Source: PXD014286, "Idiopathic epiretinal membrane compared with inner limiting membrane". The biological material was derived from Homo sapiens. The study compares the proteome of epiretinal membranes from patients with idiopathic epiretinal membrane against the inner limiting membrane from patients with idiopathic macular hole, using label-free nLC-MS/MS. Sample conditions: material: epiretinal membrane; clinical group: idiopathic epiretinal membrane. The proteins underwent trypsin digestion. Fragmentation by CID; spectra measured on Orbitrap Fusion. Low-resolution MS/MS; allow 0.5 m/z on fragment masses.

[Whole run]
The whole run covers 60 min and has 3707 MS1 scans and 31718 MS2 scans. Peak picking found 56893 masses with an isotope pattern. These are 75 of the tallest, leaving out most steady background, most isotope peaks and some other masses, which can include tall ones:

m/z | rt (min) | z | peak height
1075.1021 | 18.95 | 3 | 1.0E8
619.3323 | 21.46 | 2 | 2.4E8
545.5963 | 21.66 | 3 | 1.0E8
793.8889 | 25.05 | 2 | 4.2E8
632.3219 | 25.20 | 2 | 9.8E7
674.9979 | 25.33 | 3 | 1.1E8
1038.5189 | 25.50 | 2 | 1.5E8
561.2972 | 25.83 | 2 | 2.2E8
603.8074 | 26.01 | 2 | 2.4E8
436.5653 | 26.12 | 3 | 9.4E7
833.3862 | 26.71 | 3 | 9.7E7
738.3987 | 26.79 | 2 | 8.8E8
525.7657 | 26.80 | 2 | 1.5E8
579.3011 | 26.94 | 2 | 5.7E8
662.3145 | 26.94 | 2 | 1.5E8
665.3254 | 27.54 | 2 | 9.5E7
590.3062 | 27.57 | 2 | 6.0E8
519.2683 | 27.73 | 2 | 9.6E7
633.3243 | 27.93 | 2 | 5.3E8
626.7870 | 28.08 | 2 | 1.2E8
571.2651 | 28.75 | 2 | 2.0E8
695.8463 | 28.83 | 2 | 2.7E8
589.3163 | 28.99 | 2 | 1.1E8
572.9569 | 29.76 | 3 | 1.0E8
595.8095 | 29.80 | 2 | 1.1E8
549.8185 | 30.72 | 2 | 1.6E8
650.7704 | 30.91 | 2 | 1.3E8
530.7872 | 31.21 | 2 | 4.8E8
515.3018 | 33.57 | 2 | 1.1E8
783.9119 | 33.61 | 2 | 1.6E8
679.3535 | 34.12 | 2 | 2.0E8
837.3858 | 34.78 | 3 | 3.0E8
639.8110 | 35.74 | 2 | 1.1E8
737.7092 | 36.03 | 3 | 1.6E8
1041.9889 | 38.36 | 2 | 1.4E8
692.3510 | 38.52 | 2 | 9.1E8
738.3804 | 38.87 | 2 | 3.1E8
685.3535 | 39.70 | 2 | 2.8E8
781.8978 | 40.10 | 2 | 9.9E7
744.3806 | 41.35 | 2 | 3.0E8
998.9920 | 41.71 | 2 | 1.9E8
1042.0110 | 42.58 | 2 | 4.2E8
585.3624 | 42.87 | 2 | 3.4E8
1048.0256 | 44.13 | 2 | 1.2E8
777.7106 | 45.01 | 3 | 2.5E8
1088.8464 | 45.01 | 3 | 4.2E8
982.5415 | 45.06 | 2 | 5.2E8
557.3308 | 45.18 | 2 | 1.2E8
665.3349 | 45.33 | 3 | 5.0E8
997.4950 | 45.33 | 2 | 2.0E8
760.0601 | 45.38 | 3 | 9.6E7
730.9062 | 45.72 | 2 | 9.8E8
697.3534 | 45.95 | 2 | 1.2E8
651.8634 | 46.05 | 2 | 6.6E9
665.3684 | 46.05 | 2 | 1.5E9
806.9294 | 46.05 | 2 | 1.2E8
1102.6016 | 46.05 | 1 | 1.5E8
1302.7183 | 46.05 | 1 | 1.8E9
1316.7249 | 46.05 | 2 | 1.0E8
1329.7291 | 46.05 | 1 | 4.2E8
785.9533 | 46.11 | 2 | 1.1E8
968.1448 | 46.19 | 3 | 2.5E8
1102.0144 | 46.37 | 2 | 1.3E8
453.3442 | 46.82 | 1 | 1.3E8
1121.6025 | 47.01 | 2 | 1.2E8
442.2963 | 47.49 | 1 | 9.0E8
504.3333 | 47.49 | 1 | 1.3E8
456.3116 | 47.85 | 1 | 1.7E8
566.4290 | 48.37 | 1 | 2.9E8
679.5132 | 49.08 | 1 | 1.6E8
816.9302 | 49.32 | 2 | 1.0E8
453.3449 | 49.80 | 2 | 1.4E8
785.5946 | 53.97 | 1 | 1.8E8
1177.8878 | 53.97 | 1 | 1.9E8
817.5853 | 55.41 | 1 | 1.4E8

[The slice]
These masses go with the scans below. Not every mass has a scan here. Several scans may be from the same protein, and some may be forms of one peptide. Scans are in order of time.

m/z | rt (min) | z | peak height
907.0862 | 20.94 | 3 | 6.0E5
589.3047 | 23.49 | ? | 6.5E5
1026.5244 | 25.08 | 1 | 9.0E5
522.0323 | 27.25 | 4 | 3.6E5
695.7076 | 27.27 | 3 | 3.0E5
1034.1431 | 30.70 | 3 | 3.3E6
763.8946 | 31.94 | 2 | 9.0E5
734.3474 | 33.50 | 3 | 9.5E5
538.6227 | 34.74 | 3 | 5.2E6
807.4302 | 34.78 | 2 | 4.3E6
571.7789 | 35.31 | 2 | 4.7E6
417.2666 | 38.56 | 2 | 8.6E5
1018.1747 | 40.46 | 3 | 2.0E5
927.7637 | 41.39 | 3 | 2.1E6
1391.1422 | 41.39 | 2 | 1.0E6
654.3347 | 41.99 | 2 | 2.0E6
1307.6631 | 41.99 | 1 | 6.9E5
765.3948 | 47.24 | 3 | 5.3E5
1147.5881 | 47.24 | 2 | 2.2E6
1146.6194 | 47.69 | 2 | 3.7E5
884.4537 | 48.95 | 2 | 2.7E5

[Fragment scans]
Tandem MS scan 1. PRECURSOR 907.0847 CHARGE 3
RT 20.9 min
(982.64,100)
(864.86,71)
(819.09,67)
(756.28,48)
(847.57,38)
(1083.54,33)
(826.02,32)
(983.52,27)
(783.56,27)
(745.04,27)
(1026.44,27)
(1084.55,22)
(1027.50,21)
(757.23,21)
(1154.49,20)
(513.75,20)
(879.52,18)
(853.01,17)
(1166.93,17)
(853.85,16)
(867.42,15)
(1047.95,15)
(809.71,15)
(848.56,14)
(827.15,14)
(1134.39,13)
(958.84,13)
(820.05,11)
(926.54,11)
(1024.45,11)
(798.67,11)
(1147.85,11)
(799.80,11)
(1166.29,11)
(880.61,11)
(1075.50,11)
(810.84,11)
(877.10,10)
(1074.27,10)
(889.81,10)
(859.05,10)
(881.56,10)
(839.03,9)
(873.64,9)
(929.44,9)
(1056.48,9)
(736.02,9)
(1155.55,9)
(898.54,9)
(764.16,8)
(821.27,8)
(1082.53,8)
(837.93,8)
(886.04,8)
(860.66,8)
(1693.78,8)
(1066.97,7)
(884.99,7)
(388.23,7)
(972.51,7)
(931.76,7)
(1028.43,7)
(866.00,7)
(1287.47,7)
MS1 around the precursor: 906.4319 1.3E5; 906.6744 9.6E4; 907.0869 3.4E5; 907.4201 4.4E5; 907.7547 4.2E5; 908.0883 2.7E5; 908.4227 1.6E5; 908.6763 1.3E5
Proposed peptide: GAP(ox)GDRGEP(ox)GPP(ox)GPAGFAGPP(ox)GADGQP(ox)GAK
Estimated confidence: 0.35
Close rivals: other (prob. 0.65)
From: Collagen alpha-1(I) chain (COL1A1, P02452), if the peptide is right
What each peak is: 388.23: y4+, 513.75: y11++, 756.28: b8+, 757.23: b8+ isotope, 764.16: y17++, 783.56: b17++ or y18-H2O++, 819.09: b18++, 847.57: b19++, 864.86: y28+++, 929.44: y10+, 982.64: y22++, 1026.44: y11+, 1027.50: y11+ isotope, 1074.27: b24++, 1075.50: y24++, 1083.54: y12+, 1084.55: y12+ isotope, 1154.49: y13+, 1155.55: y13+ isotope, 1166.93: b26++, 1693.78: b19+

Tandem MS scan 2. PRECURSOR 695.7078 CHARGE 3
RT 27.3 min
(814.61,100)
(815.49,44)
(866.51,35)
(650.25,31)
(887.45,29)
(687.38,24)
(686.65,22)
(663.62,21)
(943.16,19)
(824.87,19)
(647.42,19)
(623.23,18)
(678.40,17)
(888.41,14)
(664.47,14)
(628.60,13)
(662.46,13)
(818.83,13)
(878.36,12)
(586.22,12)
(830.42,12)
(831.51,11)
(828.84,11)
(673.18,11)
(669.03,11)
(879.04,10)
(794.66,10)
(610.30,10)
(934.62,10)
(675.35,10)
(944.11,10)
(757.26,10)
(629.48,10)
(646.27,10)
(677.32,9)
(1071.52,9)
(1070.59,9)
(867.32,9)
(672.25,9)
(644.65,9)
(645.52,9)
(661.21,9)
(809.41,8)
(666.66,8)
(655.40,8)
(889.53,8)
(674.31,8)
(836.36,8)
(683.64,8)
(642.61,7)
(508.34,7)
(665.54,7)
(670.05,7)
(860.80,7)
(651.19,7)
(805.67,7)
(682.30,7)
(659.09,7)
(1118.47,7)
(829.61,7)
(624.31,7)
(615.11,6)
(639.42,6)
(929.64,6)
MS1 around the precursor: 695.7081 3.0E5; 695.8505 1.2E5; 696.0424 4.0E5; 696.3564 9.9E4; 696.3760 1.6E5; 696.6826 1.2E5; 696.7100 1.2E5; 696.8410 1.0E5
Proposed peptide: SLEKPLEC(cam)IKGEEGIQVR
Estimated confidence: 0.90
From: Thrombospondin type-1 domain-containing protein 7A (THSD7A, Q9UPZ6)
What each peak is: 508.34: y9++, 628.60: b11++, 650.25: b6-H2O+, 651.19: b6-H2O+ isotope, 814.61: y14++, 830.42: y7+, 887.45: y8+, 888.41: y8+ isotope, 943.16: y16++, 1070.59: b9+

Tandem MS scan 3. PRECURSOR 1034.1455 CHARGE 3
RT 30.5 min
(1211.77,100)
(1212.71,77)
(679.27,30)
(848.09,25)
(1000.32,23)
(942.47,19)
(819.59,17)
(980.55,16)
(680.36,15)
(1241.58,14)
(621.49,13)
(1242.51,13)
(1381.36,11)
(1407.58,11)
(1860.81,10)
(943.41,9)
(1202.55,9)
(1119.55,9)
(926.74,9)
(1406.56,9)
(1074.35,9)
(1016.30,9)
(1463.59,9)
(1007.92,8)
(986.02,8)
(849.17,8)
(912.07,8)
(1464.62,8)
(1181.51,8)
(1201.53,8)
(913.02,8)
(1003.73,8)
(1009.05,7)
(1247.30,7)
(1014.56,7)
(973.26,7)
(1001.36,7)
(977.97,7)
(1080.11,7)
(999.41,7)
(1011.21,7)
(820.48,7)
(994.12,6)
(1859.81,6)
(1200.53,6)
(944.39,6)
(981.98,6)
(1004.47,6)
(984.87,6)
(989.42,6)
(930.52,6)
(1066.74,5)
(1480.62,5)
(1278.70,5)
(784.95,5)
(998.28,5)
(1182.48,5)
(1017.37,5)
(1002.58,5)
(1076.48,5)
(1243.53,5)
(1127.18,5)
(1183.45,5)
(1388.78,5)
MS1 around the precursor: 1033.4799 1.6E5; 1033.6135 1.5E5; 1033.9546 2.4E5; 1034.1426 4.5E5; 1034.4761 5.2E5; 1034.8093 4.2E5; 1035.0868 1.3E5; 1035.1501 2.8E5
Proposed peptide: GLP(ox)GPP(ox)GAP(ox)GPQGFQGPP(ox)GEP(ox)GEP(ox)GASGPMGPR
Estimated confidence: 0.35
Close rivals: other (prob. 0.65)
From: Collagen alpha-1(I) chain (COL1A1, P02452), if the peptide is right
What each peak is: 621.49: y13++, 679.27: b8+, 680.36: b8+ isotope, 819.59: y17++, 848.09: y18++, 912.07: y19++, 930.52: b20++, 942.47: y10+, 943.41: y10+ isotope, 977.97: b21-H2O++, 1074.35: b12+, 1080.11: b23++, 1200.53: b26++, 1202.55: y25-H2O++, 1211.77: y25++, 1241.58: y13+, 1242.51: y13+ isotope, 1247.30: y26++, 1278.70: b14+, 1406.56: b15+, 1463.59: b16+ or b32++, 1859.81: b20+

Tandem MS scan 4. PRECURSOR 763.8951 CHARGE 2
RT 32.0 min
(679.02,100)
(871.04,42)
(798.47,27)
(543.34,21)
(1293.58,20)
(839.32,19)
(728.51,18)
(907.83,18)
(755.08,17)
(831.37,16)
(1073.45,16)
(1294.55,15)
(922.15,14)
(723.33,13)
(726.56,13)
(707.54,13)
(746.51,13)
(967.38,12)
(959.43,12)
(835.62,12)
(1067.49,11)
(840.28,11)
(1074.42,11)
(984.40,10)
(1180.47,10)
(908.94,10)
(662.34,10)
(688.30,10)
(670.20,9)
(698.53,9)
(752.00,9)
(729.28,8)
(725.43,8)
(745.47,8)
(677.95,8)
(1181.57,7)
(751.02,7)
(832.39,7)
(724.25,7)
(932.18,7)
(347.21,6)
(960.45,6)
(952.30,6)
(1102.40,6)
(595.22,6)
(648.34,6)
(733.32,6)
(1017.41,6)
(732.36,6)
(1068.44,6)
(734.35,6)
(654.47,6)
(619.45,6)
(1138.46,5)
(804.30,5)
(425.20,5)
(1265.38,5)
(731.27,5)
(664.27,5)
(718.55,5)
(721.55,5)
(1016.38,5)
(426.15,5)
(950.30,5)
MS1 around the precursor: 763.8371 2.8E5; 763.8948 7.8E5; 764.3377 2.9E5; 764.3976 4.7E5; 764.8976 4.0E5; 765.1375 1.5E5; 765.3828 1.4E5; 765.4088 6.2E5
Proposed peptide: LGPWNQC(cam)QPVISK
Estimated confidence: 0.99
From: Thrombospondin type-1 domain-containing protein 7A (THSD7A, Q9UPZ6)
What each peak is: 347.21: y3+, 543.34: y5+, 679.02: y11++, 707.54: y12++, 755.08: parent-H2O++, 831.37: y7+, 832.39: y7+ isotope, 839.32: b7-NH3+, 840.28: b7-NH3+ isotope, 959.43: y8+, 960.45: y8+ isotope, 967.38: b8-NH3+, 984.40: b8+, 1073.45: y9+, 1074.42: y9+ isotope, 1180.47: b10+, 1181.57: b10+ isotope, 1293.58: b11+, 1294.55: b11+ isotope

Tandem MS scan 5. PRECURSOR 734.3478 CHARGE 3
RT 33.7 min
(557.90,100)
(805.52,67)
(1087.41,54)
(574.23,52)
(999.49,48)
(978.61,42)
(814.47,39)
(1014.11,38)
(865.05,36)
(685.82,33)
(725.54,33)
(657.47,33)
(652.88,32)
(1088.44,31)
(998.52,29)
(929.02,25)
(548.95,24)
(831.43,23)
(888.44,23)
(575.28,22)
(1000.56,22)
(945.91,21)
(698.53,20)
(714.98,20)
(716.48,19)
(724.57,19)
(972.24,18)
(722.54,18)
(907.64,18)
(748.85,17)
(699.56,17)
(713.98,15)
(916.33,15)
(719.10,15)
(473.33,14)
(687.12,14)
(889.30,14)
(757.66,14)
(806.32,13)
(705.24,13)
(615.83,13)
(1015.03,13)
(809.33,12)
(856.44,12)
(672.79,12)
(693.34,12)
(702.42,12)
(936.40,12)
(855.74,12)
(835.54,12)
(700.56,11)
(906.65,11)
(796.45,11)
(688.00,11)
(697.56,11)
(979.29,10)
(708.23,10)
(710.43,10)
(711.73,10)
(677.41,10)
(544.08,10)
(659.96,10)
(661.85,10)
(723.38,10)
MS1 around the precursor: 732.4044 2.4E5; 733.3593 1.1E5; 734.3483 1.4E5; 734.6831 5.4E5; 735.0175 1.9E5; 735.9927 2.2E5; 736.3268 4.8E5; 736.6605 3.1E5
Proposed peptide: DHPQSPFYDPEGGSITQVAR
Estimated confidence: 0.99
From: Spondin-1 (SPON1, Q9HCB6)
What each peak is: 473.33: y4+, 557.90: y11++, 574.23: y5+, 575.28: y5+ isotope, 657.47: b11++, 685.82: b12++, 805.52: b15-H2O++, 809.33: b7+, 814.47: b15++, 831.43: y8+, 865.05: b16++, 888.44: y9+, 889.30: y9+ isotope, 929.02: b17++, 972.24: b8+, 978.61: b18++, 1014.11: b19++, 1087.41: b9+, 1088.44: b9+ isotope

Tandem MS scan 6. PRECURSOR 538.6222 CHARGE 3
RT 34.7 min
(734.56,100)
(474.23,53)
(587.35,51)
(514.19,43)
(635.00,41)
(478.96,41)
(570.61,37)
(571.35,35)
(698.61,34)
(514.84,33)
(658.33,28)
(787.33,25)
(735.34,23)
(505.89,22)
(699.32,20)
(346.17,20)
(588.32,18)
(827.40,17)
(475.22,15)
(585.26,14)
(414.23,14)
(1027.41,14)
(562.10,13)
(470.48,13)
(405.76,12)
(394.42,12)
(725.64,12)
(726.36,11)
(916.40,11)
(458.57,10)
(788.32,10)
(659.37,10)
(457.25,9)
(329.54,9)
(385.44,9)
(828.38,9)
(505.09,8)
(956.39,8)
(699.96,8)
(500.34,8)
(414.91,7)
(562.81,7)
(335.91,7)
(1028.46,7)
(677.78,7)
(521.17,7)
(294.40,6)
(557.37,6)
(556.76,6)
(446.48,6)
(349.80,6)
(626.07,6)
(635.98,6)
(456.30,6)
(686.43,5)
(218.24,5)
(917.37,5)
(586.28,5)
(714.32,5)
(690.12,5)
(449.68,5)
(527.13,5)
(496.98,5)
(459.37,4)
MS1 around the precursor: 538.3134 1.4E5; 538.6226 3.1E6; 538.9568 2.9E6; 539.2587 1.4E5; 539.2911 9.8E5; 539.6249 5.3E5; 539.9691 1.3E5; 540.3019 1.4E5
Proposed peptide: NKLNDLEEALQQAK
Estimated confidence: 0.99
From: Keratin, type II cytoskeletal 2 epidermal (KRT2, P35908) (or a close relative), a common contaminant
What each peak is: 218.24: y2+, 346.17: y3+, 349.80: b6++, 394.42: y7++, 414.23: b7++, 449.68: y8-H2O++, 456.30: y4-H2O+, 457.25: y4-NH3+, 458.57: y8++, 474.23: y4+, 475.22: y4+ isotope, 478.96: b8++, 514.19: b9++, 570.61: b10++, 585.26: b5+, 586.28: b5+ isotope, 587.35: y5+, 588.32: y5+ isotope, 635.00: b11++, 658.33: y6+, 659.37: y6+ isotope, 686.43: y12++, 698.61: b12++, 734.56: b13++, 787.33: y7+, 788.32: y7+ isotope, 827.40: b7+, 828.38: b7+ isotope, 916.40: y8+, 917.37: y8+ isotope, 956.39: b8+, 1027.41: b9+, 1028.46: b9+ isotope

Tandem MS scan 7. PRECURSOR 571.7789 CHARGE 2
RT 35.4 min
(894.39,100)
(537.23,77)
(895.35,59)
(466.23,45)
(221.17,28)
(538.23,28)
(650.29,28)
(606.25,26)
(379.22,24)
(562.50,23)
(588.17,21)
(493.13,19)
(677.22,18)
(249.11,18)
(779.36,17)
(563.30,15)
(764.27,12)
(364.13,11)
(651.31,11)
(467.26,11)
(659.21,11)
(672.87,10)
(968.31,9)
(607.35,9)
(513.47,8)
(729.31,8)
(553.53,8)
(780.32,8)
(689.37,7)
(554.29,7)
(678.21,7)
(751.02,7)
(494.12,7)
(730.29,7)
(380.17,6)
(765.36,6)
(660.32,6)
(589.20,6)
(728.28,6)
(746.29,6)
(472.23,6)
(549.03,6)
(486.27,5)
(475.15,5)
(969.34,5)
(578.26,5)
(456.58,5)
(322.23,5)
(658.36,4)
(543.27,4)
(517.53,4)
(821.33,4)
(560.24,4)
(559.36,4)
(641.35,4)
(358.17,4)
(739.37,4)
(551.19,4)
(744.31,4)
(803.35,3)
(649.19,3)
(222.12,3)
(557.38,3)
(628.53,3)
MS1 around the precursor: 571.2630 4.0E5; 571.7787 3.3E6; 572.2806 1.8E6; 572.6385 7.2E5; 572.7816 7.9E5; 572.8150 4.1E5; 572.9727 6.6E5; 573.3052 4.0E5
Proposed peptide: TFDEIASGFR
Estimated confidence: 0.99
From: Solute carrier family 2, facilitated glucose transporter member 1 (SLC2A1, P11166)
What each peak is: 221.17: a2+, 249.11: b2+, 322.23: y2+, 364.13: b3+, 379.22: y3+, 380.17: y3+ isotope, 466.23: y4+, 467.26: y4+ isotope, 475.15: b4-H2O+, 493.13: b4+, 494.12: b4+ isotope, 537.23: y5+, 538.23: y5+ isotope, 578.26: a5+, 588.17: b5-H2O+, 589.20: b5-H2O+ isotope, 606.25: b5+, 607.35: b5+ isotope, 650.29: y6+, 651.31: y6+ isotope, 659.21: b6-H2O+, 677.22: b6+, 678.21: b6+ isotope, 746.29: b7-H2O+, 764.27: b7+, 765.36: b7+ isotope, 779.36: y7+, 780.32: y7+ isotope, 803.35: b8-H2O+, 821.33: b8+, 894.39: y8+, 895.35: y8+ isotope, 968.31: b9+, 969.34: b9+ isotope

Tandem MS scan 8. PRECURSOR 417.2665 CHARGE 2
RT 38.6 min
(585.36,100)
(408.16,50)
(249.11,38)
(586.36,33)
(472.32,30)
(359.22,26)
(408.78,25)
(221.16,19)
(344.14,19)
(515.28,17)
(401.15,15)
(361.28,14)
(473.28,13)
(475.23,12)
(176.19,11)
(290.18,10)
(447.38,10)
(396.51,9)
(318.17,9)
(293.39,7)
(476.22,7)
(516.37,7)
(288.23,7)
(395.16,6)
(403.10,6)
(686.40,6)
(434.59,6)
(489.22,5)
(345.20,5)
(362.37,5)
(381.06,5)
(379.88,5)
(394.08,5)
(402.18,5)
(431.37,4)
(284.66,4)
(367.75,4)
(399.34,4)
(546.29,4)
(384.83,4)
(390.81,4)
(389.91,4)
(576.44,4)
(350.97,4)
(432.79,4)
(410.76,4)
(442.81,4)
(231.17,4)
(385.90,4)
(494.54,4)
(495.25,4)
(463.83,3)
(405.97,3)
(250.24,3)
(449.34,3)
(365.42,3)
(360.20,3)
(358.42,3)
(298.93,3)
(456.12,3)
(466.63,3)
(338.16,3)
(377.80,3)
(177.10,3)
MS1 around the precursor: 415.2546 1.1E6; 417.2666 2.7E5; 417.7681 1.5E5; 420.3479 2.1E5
Proposed peptide: FTLIALR
Estimated confidence: 0.98
From: Spondin-1 (SPON1, Q9HCB6)
What each peak is: 221.16: a2+, 231.17: b2-H2O+, 249.11: b2+, 288.23: y2+, 344.14: b3-H2O+, 359.22: y3+, 360.20: y3+ isotope, 408.16: parent-H2O++, 472.32: y4+, 473.28: y4+ isotope, 475.23: b4+, 546.29: b5+, 585.36: y5+, 586.36: y5+ isotope, 686.40: y6+

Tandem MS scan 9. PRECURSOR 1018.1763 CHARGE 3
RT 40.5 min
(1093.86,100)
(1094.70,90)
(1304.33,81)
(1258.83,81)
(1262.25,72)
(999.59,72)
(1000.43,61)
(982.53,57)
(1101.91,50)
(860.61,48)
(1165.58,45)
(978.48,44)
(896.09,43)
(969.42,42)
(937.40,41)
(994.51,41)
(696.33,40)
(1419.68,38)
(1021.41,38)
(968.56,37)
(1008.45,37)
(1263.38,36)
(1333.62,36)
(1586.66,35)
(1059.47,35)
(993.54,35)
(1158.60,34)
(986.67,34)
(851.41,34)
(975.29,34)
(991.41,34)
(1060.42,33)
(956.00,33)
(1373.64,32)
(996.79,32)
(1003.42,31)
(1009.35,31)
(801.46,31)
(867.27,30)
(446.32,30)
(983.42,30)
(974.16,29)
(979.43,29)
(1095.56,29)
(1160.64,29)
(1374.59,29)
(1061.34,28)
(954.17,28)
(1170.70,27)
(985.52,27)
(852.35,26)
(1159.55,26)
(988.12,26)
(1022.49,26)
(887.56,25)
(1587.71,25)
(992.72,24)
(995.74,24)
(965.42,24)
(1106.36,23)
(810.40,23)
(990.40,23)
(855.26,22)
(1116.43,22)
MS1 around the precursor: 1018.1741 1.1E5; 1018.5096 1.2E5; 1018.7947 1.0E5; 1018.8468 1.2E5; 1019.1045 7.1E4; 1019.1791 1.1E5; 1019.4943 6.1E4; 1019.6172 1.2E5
Proposed peptide: GIPGP(ox)VGEQGLP(ox)GAAGQDGP(ox)PGPMGP(ox)P(ox)GLPGLK
Estimated confidence: 0.15
Close rivals: GIPGP(ox)VGEQGLP(ox)GAAGQDGP(ox)PGPMGP(ox)PGLP(ox)GLK (prob. 0.15); other (prob. 0.70)
The peaks do not settle the modification site.
From: Collagen alpha-1(XI) chain (COL11A1, P12107), if the peptide is right
What each peak is (first sequence): 696.33: b16++, 810.40: y8+, 851.41: b9+, 860.61: y18++, 867.27: y9+, 896.09: y19++, 1021.41: b11+, 1022.49: b11+ isotope, 1093.86: b24++, 1101.91: y24++, 1116.43: b12-H2O+, 1165.58: y25++, 1258.83: y27++, 1333.62: b15+, 1419.68: y15+

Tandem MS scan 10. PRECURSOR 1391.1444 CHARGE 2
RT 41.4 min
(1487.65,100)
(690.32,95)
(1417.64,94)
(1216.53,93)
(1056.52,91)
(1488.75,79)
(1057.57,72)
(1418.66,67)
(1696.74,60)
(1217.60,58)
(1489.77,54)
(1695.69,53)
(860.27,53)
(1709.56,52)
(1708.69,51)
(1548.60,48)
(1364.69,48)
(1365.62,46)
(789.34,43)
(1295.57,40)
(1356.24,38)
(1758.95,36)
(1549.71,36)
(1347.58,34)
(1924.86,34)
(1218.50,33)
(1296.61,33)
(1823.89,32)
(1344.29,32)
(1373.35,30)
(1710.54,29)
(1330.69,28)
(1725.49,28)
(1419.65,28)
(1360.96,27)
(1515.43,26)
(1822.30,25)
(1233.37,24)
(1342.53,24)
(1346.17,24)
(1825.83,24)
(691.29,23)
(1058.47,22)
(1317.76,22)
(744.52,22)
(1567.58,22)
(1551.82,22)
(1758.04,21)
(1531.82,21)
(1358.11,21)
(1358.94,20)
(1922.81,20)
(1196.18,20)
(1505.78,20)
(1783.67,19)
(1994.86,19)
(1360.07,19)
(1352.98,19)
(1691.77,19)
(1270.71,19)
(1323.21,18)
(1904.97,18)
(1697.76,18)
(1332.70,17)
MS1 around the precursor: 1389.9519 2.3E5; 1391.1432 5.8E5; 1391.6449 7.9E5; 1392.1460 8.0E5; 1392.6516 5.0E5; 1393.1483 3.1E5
Proposed peptide: QIIDEEETQFMSNC(cam)PVAVTESTPR
Estimated confidence: 0.99
From: Spondin-1 (SPON1, Q9HCB6)
What each peak is: 690.32: y6+, 691.29: y6+ isotope, 789.34: y7+, 860.27: y8+, 1056.52: y10+, 1057.57: y10+ isotope, 1216.53: y11+, 1217.60: y11+ isotope, 1233.37: b10+, 1270.71: y22++, 1330.69: y12+, 1347.58: b11-NH3+, 1364.69: b11+, 1365.62: b11+ isotope, 1417.64: y13+, 1418.66: y13+ isotope, 1548.60: y14+, 1549.71: y14+ isotope, 1695.69: y15+, 1696.74: y15+ isotope, 1823.89: y16+, 1924.86: y17+

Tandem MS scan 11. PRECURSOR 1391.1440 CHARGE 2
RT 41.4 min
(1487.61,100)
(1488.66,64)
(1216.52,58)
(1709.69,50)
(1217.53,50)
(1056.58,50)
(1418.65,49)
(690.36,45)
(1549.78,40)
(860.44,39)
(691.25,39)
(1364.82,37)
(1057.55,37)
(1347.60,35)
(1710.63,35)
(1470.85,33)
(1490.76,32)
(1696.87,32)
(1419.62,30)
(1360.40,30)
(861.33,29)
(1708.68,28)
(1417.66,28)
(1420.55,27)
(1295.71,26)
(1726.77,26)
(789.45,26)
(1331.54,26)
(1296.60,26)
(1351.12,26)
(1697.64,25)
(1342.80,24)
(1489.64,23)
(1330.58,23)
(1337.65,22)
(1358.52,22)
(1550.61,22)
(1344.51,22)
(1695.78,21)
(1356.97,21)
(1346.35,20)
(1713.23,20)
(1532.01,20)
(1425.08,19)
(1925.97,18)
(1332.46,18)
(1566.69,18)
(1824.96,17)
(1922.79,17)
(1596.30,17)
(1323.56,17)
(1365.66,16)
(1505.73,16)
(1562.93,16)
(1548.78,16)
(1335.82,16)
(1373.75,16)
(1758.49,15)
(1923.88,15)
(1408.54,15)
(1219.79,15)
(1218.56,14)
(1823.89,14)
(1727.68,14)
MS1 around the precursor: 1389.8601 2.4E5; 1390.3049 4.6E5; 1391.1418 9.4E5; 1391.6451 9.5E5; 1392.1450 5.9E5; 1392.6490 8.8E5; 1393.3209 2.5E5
The same precursor as scan 10 and at about the same time. The peaks in common include scan 10's y7+, y8+, y10+, y12+, y13+, y14+, y15+ and y16+.
Proposed peptide: QIIDEEETQFMSNC(cam)PVAVTESTPR
Estimated confidence: 0.90
From: Spondin-1 (SPON1, Q9HCB6)
What each peak is: 690.36: y6+, 789.45: y7+, 860.44: y8+, 1056.58: y10+, 1057.55: y10+ isotope, 1216.52: y11+ or b10-NH3+, 1330.58: y12+, 1347.60: b11-NH3+, 1417.66: y13+, 1548.78: y14+, 1695.78: y15+, 1708.68: b14-NH3+, 1823.89: y16+, 1824.96: y16+ isotope

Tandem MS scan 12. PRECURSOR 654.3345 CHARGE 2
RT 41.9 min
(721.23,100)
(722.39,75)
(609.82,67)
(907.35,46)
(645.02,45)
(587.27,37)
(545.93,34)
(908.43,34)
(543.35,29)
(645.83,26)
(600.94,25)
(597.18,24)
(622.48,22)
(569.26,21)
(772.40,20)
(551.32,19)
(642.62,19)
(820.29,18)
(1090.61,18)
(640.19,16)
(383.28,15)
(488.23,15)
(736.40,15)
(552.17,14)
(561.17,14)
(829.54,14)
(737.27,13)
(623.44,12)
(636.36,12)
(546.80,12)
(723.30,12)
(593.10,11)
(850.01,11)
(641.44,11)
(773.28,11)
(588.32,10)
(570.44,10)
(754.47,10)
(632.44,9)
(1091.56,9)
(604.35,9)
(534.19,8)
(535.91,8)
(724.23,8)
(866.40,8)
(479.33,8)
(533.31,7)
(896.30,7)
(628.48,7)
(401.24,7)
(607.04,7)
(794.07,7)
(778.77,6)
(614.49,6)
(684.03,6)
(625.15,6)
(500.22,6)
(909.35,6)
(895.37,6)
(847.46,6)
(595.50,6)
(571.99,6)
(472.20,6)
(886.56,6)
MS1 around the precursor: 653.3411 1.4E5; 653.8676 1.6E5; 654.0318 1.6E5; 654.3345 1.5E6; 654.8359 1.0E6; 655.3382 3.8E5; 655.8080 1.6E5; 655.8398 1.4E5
Proposed peptide: SISISVAGGGGGFGAA
Estimated confidence: 0.99
From: Keratin, type II cytoskeletal 2 epidermal (KRT2, P35908) (or a close relative), a common contaminant
What each peak is: 401.24: b4+, 479.33: y6+, 488.23: b5+, 569.26: b6-H2O+, 570.44: b6-H2O+ isotope, 587.27: b6+, 588.32: b6+ isotope, 593.10: y8+, 645.02: parent-H2O++, 721.23: y10+, 772.40: b9+, 773.28: b9+ isotope, 820.29: y11+, 907.35: y12+, 908.43: y12+ isotope, 1090.61: b13+, 1091.56: b13+ isotope

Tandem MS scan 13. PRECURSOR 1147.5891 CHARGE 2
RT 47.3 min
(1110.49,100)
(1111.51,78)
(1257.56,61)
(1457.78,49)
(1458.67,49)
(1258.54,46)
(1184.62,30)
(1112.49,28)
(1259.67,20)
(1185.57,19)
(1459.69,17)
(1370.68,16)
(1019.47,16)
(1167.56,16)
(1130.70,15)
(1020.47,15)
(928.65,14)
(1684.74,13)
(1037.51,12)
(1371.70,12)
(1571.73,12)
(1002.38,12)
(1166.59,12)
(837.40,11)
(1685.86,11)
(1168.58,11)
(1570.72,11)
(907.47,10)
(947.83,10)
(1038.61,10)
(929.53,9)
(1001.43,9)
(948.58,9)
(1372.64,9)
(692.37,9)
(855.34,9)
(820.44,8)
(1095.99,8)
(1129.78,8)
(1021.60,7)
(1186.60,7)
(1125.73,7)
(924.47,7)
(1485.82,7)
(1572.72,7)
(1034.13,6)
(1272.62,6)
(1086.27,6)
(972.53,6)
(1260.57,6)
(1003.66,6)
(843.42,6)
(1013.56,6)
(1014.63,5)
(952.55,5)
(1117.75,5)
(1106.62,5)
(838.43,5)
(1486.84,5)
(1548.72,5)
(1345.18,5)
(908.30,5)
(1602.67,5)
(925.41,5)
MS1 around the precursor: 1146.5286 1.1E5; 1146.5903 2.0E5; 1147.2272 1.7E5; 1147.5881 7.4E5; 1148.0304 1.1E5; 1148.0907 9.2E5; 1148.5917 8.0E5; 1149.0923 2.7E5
Proposed peptide: LDGNPINLSLFPSAYFC(cam)LPR
Estimated confidence: 0.99
From: Opticin (OPTC, Q9UBM4)
What each peak is: 692.37: y5+, 820.44: b8-NH3+, 837.40: b8+, 855.34: y6+, 907.47: b9-NH3+, 908.30: b9-NH3+ isotope, 924.47: b9+, 925.41: b9+ isotope, 1013.56: y8+, 1019.47: b10-H2O+, 1037.51: b10+, 1038.61: b10+ isotope, 1110.49: y9+, 1111.51: y9+ isotope, 1166.59: b11-H2O+, 1167.56: b11-NH3+, 1168.58: b11-NH3+ isotope, 1184.62: b11+, 1185.57: b11+ isotope, 1257.56: y10+, 1258.54: y10+ isotope, 1370.68: y11+, 1371.70: y11+ isotope, 1457.78: y12+, 1458.67: y12+ isotope, 1570.72: y13+, 1571.73: y13+ isotope, 1602.67: b15+, 1684.74: y14+, 1685.86: y14+ isotope

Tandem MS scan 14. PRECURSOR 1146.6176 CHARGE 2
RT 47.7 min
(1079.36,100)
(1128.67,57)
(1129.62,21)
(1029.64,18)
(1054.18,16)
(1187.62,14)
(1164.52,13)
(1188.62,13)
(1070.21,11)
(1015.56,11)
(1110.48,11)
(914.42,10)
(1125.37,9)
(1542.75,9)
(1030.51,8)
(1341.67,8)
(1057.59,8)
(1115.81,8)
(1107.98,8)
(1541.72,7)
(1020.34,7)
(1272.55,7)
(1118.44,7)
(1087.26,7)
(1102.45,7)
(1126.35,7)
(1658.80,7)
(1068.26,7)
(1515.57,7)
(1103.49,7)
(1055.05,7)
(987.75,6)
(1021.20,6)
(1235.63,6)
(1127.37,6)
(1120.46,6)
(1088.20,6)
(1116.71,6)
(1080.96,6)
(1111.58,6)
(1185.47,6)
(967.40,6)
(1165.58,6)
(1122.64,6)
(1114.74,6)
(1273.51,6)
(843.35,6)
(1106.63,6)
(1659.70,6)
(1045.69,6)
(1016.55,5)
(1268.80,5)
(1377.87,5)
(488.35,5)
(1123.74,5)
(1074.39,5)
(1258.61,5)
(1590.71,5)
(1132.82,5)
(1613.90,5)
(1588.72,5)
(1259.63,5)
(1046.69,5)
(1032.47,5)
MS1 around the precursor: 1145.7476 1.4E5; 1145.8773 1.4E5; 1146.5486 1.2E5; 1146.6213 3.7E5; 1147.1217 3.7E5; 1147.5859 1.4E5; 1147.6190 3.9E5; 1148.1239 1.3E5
Proposed peptide: AGVQQPVYATIGSGIVNTAFTVV
Estimated confidence: 0.90
From: Solute carrier family 2, facilitated glucose transporter member 1 (SLC2A1, P11166)
What each peak is: 843.35: b8+, 914.42: b9+, 1015.56: b10+, 1016.55: b10+ isotope, 1020.34: y10+, 1110.48: b11-H2O+, 1128.67: b11+, 1129.62: b11+ isotope, 1164.52: y12+, 1165.58: y12+ isotope, 1185.47: b12+, 1272.55: b13+, 1273.51: b13+ isotope, 1541.72: b16+

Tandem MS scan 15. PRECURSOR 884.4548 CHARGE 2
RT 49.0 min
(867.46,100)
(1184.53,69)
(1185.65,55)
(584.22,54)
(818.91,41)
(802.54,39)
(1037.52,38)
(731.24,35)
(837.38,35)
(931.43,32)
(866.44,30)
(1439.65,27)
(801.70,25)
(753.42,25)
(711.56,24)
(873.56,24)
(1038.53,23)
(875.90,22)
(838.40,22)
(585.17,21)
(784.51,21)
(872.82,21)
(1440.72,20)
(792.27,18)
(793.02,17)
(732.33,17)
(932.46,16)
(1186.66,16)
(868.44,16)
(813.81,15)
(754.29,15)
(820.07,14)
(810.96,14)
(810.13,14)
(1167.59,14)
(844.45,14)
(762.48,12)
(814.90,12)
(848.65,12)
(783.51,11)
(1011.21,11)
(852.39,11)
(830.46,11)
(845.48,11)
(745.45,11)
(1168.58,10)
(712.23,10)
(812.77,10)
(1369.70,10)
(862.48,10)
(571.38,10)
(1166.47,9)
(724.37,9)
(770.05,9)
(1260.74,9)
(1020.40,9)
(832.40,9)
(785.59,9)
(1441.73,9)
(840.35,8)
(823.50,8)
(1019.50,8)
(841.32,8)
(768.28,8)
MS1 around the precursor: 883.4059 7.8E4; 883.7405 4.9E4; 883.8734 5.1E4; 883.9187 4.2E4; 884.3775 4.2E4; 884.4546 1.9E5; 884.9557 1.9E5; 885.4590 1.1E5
Compared with scan 13, this peptide measures about 526.27 Da lighter. Shared peaks include that scan's b8+, b10+ and b11+. Moved by the same mass: that scan's y9+ to 584.22 (y5+ here), y10+ to 731.24 (y6+ here), y11+ to 844.45 (y7+ here), y12+ to 931.43 (y8+ here).
Proposed peptide: LDGNPINLSLFPSAYF
Estimated confidence: 0.90
From: Opticin (OPTC, Q9UBM4)
What each peak is: 584.22: y5+, 585.17: y5+ isotope, 724.37: b7+, 731.24: y6+, 732.33: y6+ isotope, 837.38: b8+, 838.40: b8+ isotope, 844.45: y7+, 931.43: y8+, 932.46: y8+ isotope, 1019.50: b10-H2O+, 1037.52: b10+, 1038.53: b10+ isotope, 1166.47: b11-H2O+, 1167.59: b11-NH3+, 1168.58: b11-NH3+ isotope, 1184.53: b11+, 1185.65: b11+ isotope, 1439.65: b14+, 1440.72: b14+ isotope

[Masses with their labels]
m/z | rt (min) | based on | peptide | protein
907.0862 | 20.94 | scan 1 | GAP(ox)GDRGEP(ox)GPP(ox)GPAGFAGPP(ox)GADGQP(ox)GAK (only a guess) | COL1A1, if the peptide is right
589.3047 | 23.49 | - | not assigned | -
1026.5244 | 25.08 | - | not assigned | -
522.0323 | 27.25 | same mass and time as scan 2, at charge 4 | SLEKPLEC(cam)IKGEEGIQVR | THSD7A
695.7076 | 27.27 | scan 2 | SLEKPLEC(cam)IKGEEGIQVR | THSD7A
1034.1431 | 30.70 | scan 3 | GLP(ox)GPP(ox)GAP(ox)GPQGFQGPP(ox)GEP(ox)GEP(ox)GASGPMGPR (only a guess) | COL1A1, if the peptide is right
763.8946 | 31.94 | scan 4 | LGPWNQC(cam)QPVISK | THSD7A
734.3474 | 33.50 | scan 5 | DHPQSPFYDPEGGSITQVAR | SPON1
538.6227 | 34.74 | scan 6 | NKLNDLEEALQQAK | KRT2 (or a close relative), a contaminant
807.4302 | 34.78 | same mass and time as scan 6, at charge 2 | NKLNDLEEALQQAK | KRT2 (or a close relative), a contaminant
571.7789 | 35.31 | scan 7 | TFDEIASGFR | SLC2A1
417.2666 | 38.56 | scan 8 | FTLIALR | SPON1
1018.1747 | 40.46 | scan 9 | GIPGP(ox)VGEQGLP(ox)GAAGQDGP(ox)PGPMGP(ox)P(ox)GLPGLK (only a guess) | COL11A1, if the peptide is right
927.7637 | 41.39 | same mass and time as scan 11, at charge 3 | QIIDEEETQFMSNC(cam)PVAVTESTPR | SPON1
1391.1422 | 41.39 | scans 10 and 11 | QIIDEEETQFMSNC(cam)PVAVTESTPR | SPON1
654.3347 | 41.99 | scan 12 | SISISVAGGGGGFGAA | KRT2 (or a close relative), a contaminant
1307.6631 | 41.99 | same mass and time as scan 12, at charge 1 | SISISVAGGGGGFGAA | KRT2 (or a close relative), a contaminant
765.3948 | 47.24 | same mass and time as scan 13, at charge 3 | LDGNPINLSLFPSAYFC(cam)LPR | OPTC
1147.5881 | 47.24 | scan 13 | LDGNPINLSLFPSAYFC(cam)LPR | OPTC
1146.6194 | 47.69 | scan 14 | AGVQQPVYATIGSGIVNTAFTVV | SLC2A1
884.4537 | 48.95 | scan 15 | LDGNPINLSLFPSAYF | OPTC

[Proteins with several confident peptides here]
- Scans 2 and 4: 2 peptides of Thrombospondin type-1 domain-containing protein 7A (THSD7A, Q9UPZ6). These scans cover residues 126-156 of its 1657 residues.
- Scans 5, 8, 10 and 11: 3 peptides of Spondin-1 (SPON1, Q9HCB6). These scans cover residues 93-99, 115-138 and 383-402 of its 807 residues.
- Scans 6 and 12: 2 peptides of Keratin, type II cytoskeletal 2 epidermal (KRT2, P35908), a common contaminant. These scans cover residues 71-86 and 440-453 of its 639 residues.
- Scans 7 and 14: 2 peptides of Solute carrier family 2, facilitated glucose transporter member 1 (SLC2A1, P11166). These scans cover residues 301-323 and 459-468 of its 492 residues.
- Scans 13 and 15: 2 peptides of Opticin (OPTC, Q9UBM4). These scans cover residues 306-325 of its 332 residues.